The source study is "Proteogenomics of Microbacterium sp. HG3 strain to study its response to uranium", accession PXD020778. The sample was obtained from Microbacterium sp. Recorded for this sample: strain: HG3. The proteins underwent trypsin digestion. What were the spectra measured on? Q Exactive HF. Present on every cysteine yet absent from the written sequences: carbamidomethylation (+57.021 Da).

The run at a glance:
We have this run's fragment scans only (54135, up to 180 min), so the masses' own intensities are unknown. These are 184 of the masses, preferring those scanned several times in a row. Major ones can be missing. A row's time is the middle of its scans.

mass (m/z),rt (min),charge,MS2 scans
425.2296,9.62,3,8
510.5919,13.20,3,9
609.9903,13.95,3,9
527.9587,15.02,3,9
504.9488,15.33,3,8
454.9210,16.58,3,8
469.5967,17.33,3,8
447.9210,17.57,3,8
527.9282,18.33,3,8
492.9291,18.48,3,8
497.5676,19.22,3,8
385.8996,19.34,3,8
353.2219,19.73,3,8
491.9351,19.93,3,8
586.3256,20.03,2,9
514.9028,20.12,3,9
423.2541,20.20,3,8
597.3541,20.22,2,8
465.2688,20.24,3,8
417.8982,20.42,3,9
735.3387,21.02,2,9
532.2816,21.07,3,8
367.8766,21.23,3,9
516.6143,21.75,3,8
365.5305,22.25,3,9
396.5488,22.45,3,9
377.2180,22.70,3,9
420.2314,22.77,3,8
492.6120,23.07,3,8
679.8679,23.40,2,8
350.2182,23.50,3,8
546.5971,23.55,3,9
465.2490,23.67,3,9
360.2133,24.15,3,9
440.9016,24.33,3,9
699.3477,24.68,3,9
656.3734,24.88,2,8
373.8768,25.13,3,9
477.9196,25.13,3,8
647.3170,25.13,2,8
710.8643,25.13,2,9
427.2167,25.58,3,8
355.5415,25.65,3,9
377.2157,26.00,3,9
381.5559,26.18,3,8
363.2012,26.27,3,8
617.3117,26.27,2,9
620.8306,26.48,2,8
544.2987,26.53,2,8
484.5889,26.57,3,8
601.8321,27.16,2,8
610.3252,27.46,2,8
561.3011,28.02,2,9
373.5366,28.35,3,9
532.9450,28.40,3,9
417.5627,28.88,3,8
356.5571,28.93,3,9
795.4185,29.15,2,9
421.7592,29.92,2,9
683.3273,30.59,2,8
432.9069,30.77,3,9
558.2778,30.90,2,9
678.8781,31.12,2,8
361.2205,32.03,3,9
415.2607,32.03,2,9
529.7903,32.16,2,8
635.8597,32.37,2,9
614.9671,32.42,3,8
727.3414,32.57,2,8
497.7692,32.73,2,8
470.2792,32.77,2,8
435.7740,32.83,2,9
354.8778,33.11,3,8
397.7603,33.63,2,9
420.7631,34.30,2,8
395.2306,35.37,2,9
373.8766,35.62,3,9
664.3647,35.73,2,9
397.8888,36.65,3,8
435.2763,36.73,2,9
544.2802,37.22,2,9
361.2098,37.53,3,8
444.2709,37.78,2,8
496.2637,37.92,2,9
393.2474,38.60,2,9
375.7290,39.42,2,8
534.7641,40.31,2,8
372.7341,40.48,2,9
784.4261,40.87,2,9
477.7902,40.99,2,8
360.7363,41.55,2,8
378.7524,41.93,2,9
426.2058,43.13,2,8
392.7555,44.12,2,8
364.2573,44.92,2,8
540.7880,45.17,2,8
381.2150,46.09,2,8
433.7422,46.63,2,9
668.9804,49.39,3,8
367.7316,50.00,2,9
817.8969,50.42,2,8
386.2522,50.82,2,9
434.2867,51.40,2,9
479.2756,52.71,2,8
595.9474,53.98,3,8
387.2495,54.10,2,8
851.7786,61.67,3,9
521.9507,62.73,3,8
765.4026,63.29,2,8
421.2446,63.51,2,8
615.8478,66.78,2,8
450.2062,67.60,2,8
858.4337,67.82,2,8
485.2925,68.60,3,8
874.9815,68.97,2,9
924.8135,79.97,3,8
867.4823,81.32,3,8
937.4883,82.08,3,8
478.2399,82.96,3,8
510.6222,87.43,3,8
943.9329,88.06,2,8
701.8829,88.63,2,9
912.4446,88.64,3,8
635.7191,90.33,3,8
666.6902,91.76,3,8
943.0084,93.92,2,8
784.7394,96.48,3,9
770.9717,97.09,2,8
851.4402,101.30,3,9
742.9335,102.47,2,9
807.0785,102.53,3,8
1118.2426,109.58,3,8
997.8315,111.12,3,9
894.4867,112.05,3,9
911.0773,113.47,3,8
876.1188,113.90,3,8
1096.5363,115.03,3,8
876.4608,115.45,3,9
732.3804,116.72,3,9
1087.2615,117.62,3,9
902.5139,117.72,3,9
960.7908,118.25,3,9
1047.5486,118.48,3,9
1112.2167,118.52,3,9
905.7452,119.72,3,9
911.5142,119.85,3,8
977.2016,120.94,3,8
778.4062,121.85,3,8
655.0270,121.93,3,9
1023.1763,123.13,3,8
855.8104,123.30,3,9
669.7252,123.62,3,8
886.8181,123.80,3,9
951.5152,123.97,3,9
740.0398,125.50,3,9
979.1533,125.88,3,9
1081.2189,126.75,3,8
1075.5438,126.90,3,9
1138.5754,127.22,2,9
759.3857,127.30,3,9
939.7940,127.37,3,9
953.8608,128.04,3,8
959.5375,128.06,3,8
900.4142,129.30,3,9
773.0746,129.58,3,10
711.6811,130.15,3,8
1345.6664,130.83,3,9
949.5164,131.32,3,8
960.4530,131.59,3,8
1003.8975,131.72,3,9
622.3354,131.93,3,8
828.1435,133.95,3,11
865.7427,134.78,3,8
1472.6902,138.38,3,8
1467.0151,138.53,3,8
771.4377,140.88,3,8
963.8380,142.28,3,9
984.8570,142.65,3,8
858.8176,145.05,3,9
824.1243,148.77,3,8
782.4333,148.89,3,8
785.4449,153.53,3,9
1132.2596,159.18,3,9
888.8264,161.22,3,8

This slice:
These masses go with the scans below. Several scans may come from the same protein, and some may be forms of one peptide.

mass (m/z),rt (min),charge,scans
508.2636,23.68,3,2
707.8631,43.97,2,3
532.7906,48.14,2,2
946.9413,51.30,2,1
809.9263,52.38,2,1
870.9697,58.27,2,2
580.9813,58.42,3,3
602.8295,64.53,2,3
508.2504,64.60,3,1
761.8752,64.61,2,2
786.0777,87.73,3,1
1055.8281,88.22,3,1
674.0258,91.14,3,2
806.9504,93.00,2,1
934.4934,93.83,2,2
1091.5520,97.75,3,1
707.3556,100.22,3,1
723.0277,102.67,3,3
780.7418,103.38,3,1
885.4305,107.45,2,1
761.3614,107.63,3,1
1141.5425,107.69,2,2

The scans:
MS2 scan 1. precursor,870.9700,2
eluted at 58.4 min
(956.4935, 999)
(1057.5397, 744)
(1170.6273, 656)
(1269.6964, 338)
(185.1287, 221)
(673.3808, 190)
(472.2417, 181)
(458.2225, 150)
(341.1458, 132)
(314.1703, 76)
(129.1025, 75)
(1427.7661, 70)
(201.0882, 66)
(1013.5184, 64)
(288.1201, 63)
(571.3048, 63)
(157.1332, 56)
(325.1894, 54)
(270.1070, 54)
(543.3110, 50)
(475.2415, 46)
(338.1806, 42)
Sequences that fit: {"IAESAVLTPADVVHYR": "confident, 99%"}
From: indole-3-glycerol-phosphate synthase (trpC1, A0A4Y4B577, Microbacterium maritypicum)
Assigned peaks:
ion	m/z
y2	338.18
y3	475.24
y5	673.38
y8	956.49
y9	1057.54
y10	1170.63
y11	1269.70
y13	1427.77
b2	185.13
b3	314.17
b5	472.24
b6	571.30
y3-NH3	458.22
a2	157.13
a6	543.31
AE internal	201.09
AES-H2O internal	270.11
AES internal	288.12

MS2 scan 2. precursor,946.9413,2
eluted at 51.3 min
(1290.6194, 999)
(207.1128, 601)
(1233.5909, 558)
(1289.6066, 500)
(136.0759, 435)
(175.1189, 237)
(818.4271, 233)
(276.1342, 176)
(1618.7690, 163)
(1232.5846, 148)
Sequences that fit: {"FQNDVGPEGAIYAGSPDR": "tentative, 60%"}
Assigned peaks:
ion	m/z
y1	175.12
y12	1232.58
y13	1289.61
b2	276.13
immonium Y	136.08

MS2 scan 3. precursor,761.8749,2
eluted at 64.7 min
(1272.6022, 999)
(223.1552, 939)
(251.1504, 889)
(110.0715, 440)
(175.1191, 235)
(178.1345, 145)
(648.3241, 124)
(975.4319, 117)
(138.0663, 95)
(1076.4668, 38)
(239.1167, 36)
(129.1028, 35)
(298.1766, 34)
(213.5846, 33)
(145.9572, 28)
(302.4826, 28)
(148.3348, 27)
Sequences that fit: {"HLPVTPDDTWWR": "fairly confident, 90%"}
From: NH(3)-dependent NAD(+) synthetase (nadE, A0AAJ6APX8, Microbacterium maritypicum)
Assigned peaks:
ion	m/z
y1	175.12
y4	648.32
y7	975.43
y10	1272.60
b2	251.15
a2	223.16
PVT internal	298.18
immonium H	110.07

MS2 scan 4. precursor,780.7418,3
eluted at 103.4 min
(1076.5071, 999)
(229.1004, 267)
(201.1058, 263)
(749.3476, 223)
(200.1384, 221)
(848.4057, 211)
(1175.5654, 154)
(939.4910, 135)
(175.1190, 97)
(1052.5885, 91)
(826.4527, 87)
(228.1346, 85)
Sequences that fit: {"QVLDLGAQNLIVPMVSSAEEAR": "fairly confident, 90%"}
Assigned peaks:
ion	m/z
y1	175.12
y7	749.35
y8	848.41
y10	1076.51
y11	1175.57
b2	228.13
b9	939.49
b10	1052.59
a2	200.14
PM-CO internal	201.11
PM internal	229.10

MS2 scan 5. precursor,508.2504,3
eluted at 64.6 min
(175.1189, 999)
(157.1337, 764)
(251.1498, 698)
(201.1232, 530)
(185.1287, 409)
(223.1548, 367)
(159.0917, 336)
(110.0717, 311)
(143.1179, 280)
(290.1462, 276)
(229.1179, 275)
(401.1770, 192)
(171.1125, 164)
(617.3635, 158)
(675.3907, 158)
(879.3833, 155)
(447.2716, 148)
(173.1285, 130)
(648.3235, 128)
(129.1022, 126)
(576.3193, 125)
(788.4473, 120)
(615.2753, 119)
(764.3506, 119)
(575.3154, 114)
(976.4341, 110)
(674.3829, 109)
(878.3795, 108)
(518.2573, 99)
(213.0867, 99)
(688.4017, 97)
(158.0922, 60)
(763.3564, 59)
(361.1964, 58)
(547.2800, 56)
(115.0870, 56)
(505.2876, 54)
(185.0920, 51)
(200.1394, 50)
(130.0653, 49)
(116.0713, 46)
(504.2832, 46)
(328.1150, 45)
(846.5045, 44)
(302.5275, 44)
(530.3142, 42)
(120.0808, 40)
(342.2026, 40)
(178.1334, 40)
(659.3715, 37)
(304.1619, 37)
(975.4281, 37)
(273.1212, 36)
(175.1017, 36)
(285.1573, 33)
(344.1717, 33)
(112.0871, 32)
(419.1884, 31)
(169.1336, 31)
Same neutral mass as scan 3, in a different charge state and at about the same time. Recurring here: scan 3's b2, y1, y4 and y7.
Sequences that fit: {"HLPVTPDDTWWR": "fairly confident, 90%"}
From: NH(3)-dependent NAD(+) synthetase (nadE, A0AAJ6APX8, Microbacterium maritypicum)
Assigned peaks:
ion	m/z
y1	175.12
y2	361.20
y3	547.28
y4	648.32
y5	763.36
y6	878.38
y7	975.43
b2	251.15
b4	447.27
y1-NH3	158.09
y2-NH3	344.17
b5-H2O	530.31
a2	223.15
PDD internal	328.12
immonium H	110.07
immonium R-NH3	112.09
immonium W	159.09

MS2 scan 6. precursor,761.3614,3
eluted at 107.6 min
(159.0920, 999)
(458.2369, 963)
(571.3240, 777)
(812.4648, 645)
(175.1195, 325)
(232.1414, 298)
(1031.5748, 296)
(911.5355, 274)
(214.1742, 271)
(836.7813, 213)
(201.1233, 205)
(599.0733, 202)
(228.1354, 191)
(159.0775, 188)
Sequences that fit: {"DAWQSAYGDETFVQLLPEGR": "fairly confident, 90%"}
Assigned peaks:
ion	m/z
y1	175.12
y2	232.14
y4	458.24
y5	571.32
y7	812.46
y8	911.54
a2	159.08
VQ internal	228.14
immonium W	159.09

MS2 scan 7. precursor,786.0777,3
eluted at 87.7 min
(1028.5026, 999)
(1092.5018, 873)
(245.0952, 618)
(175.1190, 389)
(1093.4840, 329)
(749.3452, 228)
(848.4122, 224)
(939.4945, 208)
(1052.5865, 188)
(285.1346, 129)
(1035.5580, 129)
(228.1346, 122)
Compared with scan 4, the neutral mass is about 16.01 Da heavier. Shared peaks include scan 4's b2, b9, y1, y7 and y8. Moved by the same mass: that scan's y10 to 1092.50.
Sequences that fit: {"QVLDLGAQNLIVPM(ox)VSSAEEAR": "fairly confident, 90%"}
Assigned peaks:
ion	m/z
y1	175.12
y7	749.35
y8	848.41
y10	1092.50
b2	228.13
b9	939.49
y10-CH4SO	1028.50
b10-NH3	1035.56
PM(ox) internal	245.10

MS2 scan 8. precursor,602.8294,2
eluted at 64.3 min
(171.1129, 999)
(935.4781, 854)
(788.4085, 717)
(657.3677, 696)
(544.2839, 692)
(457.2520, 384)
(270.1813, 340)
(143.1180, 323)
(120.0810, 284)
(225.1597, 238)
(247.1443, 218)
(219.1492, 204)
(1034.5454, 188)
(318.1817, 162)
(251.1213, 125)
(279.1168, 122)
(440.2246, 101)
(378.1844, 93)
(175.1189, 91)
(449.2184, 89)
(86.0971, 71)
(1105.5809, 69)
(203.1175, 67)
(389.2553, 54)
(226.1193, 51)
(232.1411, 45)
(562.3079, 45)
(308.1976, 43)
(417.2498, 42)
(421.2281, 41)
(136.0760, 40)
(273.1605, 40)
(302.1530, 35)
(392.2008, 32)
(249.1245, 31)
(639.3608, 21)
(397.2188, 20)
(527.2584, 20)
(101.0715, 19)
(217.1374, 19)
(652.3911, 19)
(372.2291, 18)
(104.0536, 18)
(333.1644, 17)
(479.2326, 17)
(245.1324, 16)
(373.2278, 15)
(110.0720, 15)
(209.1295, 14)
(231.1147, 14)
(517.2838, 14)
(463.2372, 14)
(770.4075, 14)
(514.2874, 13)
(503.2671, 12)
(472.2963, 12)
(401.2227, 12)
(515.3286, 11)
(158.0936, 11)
Sequences that fit: {"VAVFMLSPQGR": "confident, 99%"}
From: Threonine synthase (thrC, A0A4Y4B651, Microbacterium maritypicum)
Assigned peaks:
ion	m/z
y1	175.12
y2	232.14
y4	457.25
y5	544.28
y6	657.37
y7	788.41
y8	935.48
y9	1034.55
y10	1105.58
b2	171.11
b3	270.18
b4	417.25
y1-NH3	158.09
y4-NH3	440.22
y5-NH3	527.26
y6-H2O	639.36
a2	143.12
a4	389.26
ML-CO internal	217.14
VF-CO internal	219.15
PQ internal	226.12
ML internal	245.13
VF internal	247.14
FM-CO internal	251.12
FM internal	279.12
AVF internal	318.18
VFM internal	378.18
FML internal	392.20
AVFM internal	449.22
FMLS internal	479.23
immonium L/I	86.10
immonium Q	101.07
immonium M	104.05
immonium F	120.08

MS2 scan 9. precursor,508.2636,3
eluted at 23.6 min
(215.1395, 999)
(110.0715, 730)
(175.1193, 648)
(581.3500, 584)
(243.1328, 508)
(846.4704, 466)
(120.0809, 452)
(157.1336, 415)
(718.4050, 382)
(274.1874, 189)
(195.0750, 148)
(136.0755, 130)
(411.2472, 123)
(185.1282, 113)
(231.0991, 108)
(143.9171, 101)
Sequences that fit: {"IEETGFGAHGLHVR": "confident, 99%"}
Assigned peaks:
ion	m/z
y1	175.12
y2	274.19
y3	411.25
y5	581.35
y6	718.41
y8	846.47
b2	243.13
a2	215.14
ET internal	231.10
immonium H	110.07
immonium F	120.08

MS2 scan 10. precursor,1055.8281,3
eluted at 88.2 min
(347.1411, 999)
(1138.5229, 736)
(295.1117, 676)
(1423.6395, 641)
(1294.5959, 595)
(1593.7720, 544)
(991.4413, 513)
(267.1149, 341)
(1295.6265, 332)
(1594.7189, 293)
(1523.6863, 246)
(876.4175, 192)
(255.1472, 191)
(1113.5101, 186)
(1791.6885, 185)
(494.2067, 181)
Sequences that fit: {"AQM(ox)FSLDDANVHNIAVEGVFDDCQNLVK": "fairly confident, 90%"}
From: Threonine synthase (thrC, A0A4Y4B651, Microbacterium maritypicum)
Assigned peaks:
ion	m/z
y7	876.42
y8	991.44
y9	1138.52
y11	1294.60
y12	1423.64
y14	1593.77
b3	347.14
b4	494.21
M(ox)F-CO internal	267.11
M(ox)F internal	295.11

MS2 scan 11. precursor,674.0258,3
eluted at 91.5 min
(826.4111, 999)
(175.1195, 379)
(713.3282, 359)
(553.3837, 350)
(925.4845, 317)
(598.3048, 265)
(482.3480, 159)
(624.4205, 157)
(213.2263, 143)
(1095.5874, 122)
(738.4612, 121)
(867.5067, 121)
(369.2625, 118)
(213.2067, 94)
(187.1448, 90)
Sequences that fit: {"RLVLAANENNVLDEFFR": "confident, 99%"}
From: Threonine synthase (thrC, A0A4Y4B651, Microbacterium maritypicum)
Assigned peaks:
ion	m/z
y1	175.12
y4	598.30
y5	713.33
y6	826.41
y7	925.48
b3	369.26
b4	482.35
b5	553.38
b6	624.42
b7	738.46
b8	867.51
b10	1095.59

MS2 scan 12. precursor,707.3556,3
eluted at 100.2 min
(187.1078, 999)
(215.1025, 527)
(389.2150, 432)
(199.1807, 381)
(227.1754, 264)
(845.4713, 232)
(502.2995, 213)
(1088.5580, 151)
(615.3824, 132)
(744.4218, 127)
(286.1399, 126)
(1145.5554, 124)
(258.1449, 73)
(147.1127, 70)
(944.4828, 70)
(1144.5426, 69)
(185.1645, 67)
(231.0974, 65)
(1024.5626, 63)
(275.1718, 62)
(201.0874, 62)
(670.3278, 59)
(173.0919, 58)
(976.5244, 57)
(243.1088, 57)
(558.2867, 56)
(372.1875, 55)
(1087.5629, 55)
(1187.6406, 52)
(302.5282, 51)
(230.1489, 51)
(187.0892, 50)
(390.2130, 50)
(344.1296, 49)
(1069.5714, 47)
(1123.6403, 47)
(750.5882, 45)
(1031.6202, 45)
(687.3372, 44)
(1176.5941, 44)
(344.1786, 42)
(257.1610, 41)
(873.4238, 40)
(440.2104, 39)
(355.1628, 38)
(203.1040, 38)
Sequences that fit: {"DVATATKDAAAEMTELLNQK": "confident, 99%"}
From: Sugar ABC transporter substrate-binding protein (PWF71_03990, A0AAJ6APM6, Microbacterium maritypicum)
Assigned peaks:
ion	m/z
y1	147.11
y2	275.17
y3	389.22
y4	502.30
y5	615.38
y6	744.42
y7	845.47
y8	976.52
y10	1176.59
b2	215.10
b3	286.14
b9	873.42
b12	1144.54
y2-H2O	257.16
y3-NH3	372.19
b5-H2O	440.21
a2	187.11
a3	258.14
AT internal	173.09
LL-CO internal	199.18
AE internal	201.09
TE-CO internal	203.10
LL internal	227.18
TK internal	230.15
TE internal	231.10
NQ internal	243.11

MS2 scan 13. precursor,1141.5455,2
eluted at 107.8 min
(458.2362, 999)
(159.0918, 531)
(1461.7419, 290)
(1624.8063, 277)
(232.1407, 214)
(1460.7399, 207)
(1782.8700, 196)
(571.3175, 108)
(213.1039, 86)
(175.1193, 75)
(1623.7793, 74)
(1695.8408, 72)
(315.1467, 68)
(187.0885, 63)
Same neutral mass as scan 6, at another charge and at about the same time. The peaks in common include that scan's y1, y2, y4 and y5.
Sequences that fit: {"DAWQSAYGDETFVQLLPEGR": "fairly confident, 90%"}
Assigned peaks:
ion	m/z
y1	175.12
y2	232.14
y4	458.24
y5	571.32
y13	1460.74
WQ internal	315.15
immonium W	159.09
y13 13C	1461.74

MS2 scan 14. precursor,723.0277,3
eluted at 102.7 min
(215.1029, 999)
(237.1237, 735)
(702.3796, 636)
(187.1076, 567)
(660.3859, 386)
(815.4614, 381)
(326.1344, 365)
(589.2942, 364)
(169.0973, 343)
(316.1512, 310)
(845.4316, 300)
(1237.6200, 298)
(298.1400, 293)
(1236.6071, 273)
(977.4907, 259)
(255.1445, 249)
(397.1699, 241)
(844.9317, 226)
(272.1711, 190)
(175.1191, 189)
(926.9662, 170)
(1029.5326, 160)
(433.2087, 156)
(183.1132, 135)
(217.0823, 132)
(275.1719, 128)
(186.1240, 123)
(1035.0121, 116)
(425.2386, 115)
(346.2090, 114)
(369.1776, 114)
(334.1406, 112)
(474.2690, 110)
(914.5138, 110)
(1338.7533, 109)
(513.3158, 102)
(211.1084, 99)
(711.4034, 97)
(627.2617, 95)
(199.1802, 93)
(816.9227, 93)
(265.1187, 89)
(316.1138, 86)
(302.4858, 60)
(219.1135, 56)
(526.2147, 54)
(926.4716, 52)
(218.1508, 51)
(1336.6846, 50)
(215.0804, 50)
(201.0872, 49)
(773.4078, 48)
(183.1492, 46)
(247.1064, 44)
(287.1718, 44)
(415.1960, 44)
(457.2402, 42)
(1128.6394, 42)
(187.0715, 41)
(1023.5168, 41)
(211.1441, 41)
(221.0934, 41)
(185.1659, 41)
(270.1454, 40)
Sequences that fit: {"VDTYGSLEELERDFGALPR": "fairly confident, 90%"}
Assigned peaks:
ion	m/z
y1	175.12
y2	272.17
y5	513.32
y6	660.39
y15²⁺	844.93
y16²⁺	926.47
b2	215.10
b3	316.15
y2-NH3	255.14
b3-H2O	298.14
a2	187.11
y15²⁺ 13C	845.43

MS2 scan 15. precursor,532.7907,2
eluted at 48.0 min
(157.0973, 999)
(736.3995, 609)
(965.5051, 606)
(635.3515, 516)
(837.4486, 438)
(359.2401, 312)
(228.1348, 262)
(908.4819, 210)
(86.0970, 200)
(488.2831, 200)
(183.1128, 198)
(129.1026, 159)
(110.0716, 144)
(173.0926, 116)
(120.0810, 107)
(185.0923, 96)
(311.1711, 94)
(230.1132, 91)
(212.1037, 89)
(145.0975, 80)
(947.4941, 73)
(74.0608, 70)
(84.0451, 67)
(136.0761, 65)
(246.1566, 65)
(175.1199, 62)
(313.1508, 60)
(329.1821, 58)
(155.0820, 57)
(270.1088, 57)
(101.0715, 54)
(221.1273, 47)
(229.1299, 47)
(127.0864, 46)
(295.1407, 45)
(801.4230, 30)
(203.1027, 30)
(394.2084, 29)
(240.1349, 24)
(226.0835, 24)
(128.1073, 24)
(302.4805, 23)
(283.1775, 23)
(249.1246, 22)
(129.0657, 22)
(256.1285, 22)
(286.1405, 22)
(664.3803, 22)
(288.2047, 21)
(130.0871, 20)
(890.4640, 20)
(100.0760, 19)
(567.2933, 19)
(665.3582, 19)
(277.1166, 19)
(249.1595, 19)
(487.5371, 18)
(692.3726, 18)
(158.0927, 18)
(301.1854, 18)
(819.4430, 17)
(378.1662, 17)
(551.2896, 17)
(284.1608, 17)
Sequences that fit: {"VGATTFELRA": "confident, 99%"}
From: FHA domain-containing protein (F6W70_16700, A0AAD3ZX49, Microbacterium maritypicum)
Assigned peaks:
ion	m/z
y2	246.16
y3	359.24
y4	488.28
y5	635.35
y6	736.40
y7	837.45
y8	908.48
y9	965.51
b2	157.10
b3	228.13
b4	329.18
y2-NH3	229.13
y7-H2O	819.44
y9-H2O	947.49
b4-H2O	311.17
a2	129.10
a4	301.19
GA-CO internal	101.07
GA internal	129.07
AT-CO internal	145.10
AT-H2O internal	155.08
AT internal	173.09
TT-H2O internal	185.09
TT internal	203.10
GAT-H2O internal	212.10
TF-CO internal	221.13
GAT internal	230.11
TF internal	249.12
FE internal	277.12
TFE internal	378.17
immonium T	74.06
immonium E-H2O	84.05
immonium L/I	86.10
immonium F	120.08

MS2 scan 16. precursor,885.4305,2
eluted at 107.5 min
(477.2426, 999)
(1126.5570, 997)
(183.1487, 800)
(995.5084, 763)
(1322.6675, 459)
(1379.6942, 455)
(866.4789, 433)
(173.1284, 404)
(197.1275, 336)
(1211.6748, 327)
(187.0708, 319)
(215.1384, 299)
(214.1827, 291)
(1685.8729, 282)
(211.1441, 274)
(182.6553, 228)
Sequences that fit: {"EGGFGPVMEYLIGSSAR": "fairly confident, 90%"}
From: DUF2156 domain-containing protein (PWF71_13900, A0AAJ5V922, Microbacterium maritypicum)
Assigned peaks:
ion	m/z
y5	477.24
y8	866.48
y9	995.51
y10	1126.56
y12	1322.67
y13	1379.69
b2	187.07
PV internal	197.13

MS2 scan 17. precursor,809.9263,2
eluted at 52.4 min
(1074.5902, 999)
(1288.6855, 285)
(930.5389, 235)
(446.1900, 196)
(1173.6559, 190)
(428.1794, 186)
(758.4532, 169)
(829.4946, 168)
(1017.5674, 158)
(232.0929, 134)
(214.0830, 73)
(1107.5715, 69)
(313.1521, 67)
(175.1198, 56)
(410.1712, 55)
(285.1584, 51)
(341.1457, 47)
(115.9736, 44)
Sequences that fit: {"SGSVDVGSTAGSAALLAR": "confident, 99%"}
From: Putative aliphatic sulfonates-binding protein (PWF71_06635, A0AAJ6ASA5, Microbacterium maritypicum)
Assigned peaks:
ion	m/z
y1	175.12
y8	758.45
y9	829.49
y10	930.54
y11	1017.57
y12	1074.59
y13	1173.66
y14	1288.69
b3	232.09
b5	446.19
b3-H2O	214.08
b4-H2O	313.15
b5-H2O	428.18

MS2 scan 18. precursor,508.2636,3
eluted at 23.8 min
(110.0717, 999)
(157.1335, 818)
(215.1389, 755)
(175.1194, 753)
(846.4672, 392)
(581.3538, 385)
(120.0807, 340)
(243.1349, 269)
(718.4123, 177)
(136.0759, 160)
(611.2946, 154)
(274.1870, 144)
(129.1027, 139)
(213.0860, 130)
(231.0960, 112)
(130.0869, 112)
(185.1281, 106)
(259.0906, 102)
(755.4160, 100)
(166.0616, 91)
Same precursor as scan 9 and at about the same time. Recurring here: scan 9's b2, y1, y2, y5, y6 and y8.
Sequences that fit: {"IEETGFGAHGLHVR": "fairly confident, 90%"}
Assigned peaks:
ion	m/z
y1	175.12
y2	274.19
y5	581.35
y6	718.41
y8	846.47
b2	243.13
a2	215.14
ET-H2O internal	213.09
ET internal	231.10
EE internal	259.09
immonium H	110.07
immonium F	120.08

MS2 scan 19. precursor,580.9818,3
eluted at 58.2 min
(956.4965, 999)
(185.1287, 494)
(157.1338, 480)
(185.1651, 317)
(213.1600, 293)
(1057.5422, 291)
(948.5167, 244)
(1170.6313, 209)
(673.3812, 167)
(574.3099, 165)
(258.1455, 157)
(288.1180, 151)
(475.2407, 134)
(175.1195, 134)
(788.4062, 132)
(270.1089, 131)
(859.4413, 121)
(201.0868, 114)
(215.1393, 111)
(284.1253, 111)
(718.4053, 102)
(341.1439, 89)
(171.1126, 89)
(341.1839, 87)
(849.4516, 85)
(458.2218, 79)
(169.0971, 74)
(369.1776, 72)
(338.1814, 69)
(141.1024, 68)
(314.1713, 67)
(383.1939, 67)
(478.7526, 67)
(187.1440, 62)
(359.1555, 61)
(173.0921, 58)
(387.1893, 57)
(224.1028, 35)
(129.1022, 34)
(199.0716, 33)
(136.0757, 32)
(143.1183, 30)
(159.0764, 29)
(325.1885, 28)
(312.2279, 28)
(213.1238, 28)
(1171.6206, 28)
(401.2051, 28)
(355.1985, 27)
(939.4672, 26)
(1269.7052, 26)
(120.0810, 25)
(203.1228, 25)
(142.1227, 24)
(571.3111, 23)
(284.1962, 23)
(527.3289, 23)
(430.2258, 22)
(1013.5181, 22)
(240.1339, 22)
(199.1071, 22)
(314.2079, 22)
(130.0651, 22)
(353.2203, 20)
Same neutral mass as scan 1, in a different charge state and at about the same time. The peaks in common include scan 1's b6, y2, y3, y5, y8, y9, y10 and y11.
Sequences that fit: {"IAESAVLTPADVVHYR": "confident, 99%"}
From: indole-3-glycerol-phosphate synthase (trpC1, A0A4Y4B577, Microbacterium maritypicum)
Assigned peaks:
ion	m/z
y1	175.12
y2	338.18
y3	475.24
y4	574.31
y5	673.38
y6	788.41
y7	859.44
y7²⁺	430.23
y8	956.50
y8²⁺	478.75
y9	1057.54
y10	1170.63
y11	1269.71
b2	185.13
b3	314.17
b4	401.21
b6	571.31
y3-NH3	458.22
y8-NH3	939.47
b4-H2O	383.19
a2	157.13
PA-CO internal	141.10
AV-CO internal	143.12
SA internal	159.08
PA internal	169.10
AV internal	171.11
AE-CO internal	173.09
VL-CO internal	185.17
LT-CO internal	187.14
TP internal	199.11
AE internal	201.09
VL internal	213.16
LT internal	215.14
SAV-H2O internal	240.13
SAV internal	258.15
AES-H2O internal	270.11
PAD internal	284.13
AVL internal	284.20
AES internal	288.12
VLT internal	314.21
AESA internal	359.16
ESAV internal	387.19
immonium Y	136.08

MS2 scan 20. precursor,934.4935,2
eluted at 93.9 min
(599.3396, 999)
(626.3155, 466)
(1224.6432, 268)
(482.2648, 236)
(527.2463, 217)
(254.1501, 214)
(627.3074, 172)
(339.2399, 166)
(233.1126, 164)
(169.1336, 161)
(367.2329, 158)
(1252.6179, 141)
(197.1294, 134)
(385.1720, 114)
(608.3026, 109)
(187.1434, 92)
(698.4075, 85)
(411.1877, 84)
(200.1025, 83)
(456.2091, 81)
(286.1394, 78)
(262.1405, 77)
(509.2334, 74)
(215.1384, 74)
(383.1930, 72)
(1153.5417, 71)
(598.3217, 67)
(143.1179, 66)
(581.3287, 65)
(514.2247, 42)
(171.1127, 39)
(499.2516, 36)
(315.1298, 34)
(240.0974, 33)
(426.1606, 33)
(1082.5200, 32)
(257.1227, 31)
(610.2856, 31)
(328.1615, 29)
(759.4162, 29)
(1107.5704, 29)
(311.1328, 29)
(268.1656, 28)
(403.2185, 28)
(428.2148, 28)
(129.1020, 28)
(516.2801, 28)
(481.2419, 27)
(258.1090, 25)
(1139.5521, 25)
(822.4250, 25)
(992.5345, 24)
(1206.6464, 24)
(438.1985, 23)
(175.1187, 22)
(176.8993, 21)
Sequences that fit: no reliable match

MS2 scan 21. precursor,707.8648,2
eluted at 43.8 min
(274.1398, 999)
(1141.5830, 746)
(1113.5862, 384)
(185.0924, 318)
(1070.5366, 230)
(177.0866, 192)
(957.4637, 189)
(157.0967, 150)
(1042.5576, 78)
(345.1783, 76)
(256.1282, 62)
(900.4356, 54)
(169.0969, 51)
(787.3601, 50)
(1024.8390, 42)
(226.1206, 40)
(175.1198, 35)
Sequences that fit: {"GTVREEDLGLAPSA": "fairly confident, 90%"}
Assigned peaks:
ion	m/z
y2	177.09
y3	274.14
y4	345.18
b7	787.36
b8	900.44
b9	957.46
b10	1070.54
b11	1141.58
y3-H2O	256.13
a10	1042.56
a11	1113.59
PS-CO internal	157.10
AP internal	169.10
PS internal	185.09

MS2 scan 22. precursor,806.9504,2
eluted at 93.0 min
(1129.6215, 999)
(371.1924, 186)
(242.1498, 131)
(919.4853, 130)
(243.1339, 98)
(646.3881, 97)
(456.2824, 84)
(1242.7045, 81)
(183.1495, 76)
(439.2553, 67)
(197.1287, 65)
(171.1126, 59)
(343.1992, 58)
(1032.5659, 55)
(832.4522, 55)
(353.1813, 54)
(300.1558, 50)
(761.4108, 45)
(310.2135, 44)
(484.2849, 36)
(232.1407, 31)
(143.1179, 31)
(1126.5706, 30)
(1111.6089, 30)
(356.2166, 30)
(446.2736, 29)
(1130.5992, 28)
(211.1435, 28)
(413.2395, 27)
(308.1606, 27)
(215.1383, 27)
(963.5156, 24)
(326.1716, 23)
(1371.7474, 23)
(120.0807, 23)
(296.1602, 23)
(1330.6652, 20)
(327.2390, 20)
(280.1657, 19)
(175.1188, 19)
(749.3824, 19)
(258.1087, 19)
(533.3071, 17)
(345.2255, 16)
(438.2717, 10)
Sequences that fit: {"AGLELPLSADSLTIGR": "confident, 99%"}
From: FHA domain-containing protein (F6W70_16700, A0AAD3ZX49, Microbacterium maritypicum)
Assigned peaks:
ion	m/z
y1	175.12
y2	232.14
y3	345.23
y4	446.27
y6	646.39
y7	761.41
y8	832.45
y9	919.49
y10	1032.57
y11	1129.62
y12	1242.70
y13	1371.75
b3	242.15
b4	371.19
y11-H2O	1111.61
b4-H2O	353.18
a4	343.20
LP-CO internal	183.15
LT-H2O internal	197.13
LP internal	211.14
LT internal	215.14
LE internal	243.13
GLE internal	300.16
LEL internal	356.22
GLEL internal	413.24
Probably co-isolated: LGIGFYTLTDGSLTR/2 at m/z 807.43, with b2 171.11, y5 533.31, y7 749.38, y9 963.52, y10 1126.57, y12 1330.67

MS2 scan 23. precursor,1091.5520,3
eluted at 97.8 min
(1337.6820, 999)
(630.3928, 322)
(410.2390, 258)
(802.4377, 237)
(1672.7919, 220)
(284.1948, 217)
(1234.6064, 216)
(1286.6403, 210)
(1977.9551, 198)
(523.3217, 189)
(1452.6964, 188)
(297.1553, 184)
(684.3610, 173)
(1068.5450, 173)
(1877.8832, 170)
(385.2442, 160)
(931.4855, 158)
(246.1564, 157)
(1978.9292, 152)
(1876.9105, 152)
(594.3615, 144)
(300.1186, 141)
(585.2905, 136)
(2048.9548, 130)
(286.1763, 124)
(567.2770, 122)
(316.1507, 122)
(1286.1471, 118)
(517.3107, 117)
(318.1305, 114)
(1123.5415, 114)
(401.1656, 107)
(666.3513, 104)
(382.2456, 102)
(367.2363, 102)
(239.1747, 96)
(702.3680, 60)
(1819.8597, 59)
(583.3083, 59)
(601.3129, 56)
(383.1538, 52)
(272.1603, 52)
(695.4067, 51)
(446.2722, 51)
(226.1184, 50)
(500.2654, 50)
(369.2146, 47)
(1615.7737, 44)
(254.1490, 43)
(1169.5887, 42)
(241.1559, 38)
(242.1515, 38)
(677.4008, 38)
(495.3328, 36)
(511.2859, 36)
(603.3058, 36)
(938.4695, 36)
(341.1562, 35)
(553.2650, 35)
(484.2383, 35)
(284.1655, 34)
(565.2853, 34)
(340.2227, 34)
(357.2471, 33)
Sequences that fit: {"LAVTDTTPAGALLATGFGYDPATHEGDIATVAR": "confident, 99%"}
Assigned peaks:
ion	m/z
y2	246.16
y4	446.27
y5	517.31
y6	630.39
y8	802.44
y9	931.49
y10	1068.55
y11	1169.59
y11²⁺	585.29
y13	1337.68
y14	1452.70
y15	1615.77
y16	1672.79
y17	1819.86
y20	2048.95
y26²⁺	1286.15
b3	284.19
b4	385.24
b5	500.27
b6	601.31
b7	702.37
b4-H2O	367.24
b6-H2O	583.31
b7-H2O	684.36
a4	357.25
PAG internal	226.12
GAL internal	242.15
AVT-H2O internal	254.15
AVT internal	272.16
LAT internal	286.18
PAGA internal	297.16
TDT-H2O internal	300.12
VTD internal	316.15
TDT internal	318.13
PAGAL internal	410.24
PAGALL internal	523.32
y26²⁺ 13C	1286.64

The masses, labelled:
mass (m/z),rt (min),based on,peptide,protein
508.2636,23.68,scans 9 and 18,IEETGFGAHGLHVR,-
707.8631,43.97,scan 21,GTVREEDLGLAPSA,-
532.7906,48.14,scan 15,VGATTFELRA,FHA domain-containing protein (A0AAD3ZX49)
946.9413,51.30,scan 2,FQNDVGPEGAIYAGSPDR (uncertain),-
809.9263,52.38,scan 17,SGSVDVGSTAGSAALLAR,Putative aliphatic sulfonates-binding protein (A0AAJ6ASA5)
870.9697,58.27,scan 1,IAESAVLTPADVVHYR,trpC1
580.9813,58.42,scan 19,IAESAVLTPADVVHYR,trpC1
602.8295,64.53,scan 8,VAVFMLSPQGR,thrC
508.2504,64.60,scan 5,HLPVTPDDTWWR,nadE
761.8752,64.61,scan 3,HLPVTPDDTWWR,nadE
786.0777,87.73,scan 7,QVLDLGAQNLIVPM(ox)VSSAEEAR,-
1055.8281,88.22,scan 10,AQM(ox)FSLDDANVHNIAVEGVFDDCQNLVK,thrC
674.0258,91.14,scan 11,RLVLAANENNVLDEFFR,thrC
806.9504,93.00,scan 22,AGLELPLSADSLTIGR,FHA domain-containing protein (A0AAD3ZX49)
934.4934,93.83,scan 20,unlabelled,-
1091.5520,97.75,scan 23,LAVTDTTPAGALLATGFGYDPATHEGDIATVAR,-
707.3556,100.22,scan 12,DVATATKDAAAEMTELLNQK,Sugar ABC transporter substrate-binding protein (A0AAJ6APM6)
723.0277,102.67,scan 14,VDTYGSLEELERDFGALPR,-
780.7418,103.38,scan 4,QVLDLGAQNLIVPMVSSAEEAR,-
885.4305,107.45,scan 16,EGGFGPVMEYLIGSSAR,DUF2156 domain-containing protein (A0AAJ5V922)
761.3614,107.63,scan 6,DAWQSAYGDETFVQLLPEGR,-
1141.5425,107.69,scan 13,DAWQSAYGDETFVQLLPEGR,-

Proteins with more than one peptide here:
- Scans 8, 10 and 11: 3 peptides of Threonine synthase (thrC, A0A4Y4B651, Microbacterium maritypicum). These scans cover residues 156-166, 173-200 and 275-291 of its 467 residues.
- Scans 15 and 22: 2 peptides of FHA domain-containing protein (F6W70_16700, A0AAD3ZX49, Microbacterium maritypicum). These scans cover residues 88-103 and 163-172 of its 172 residues.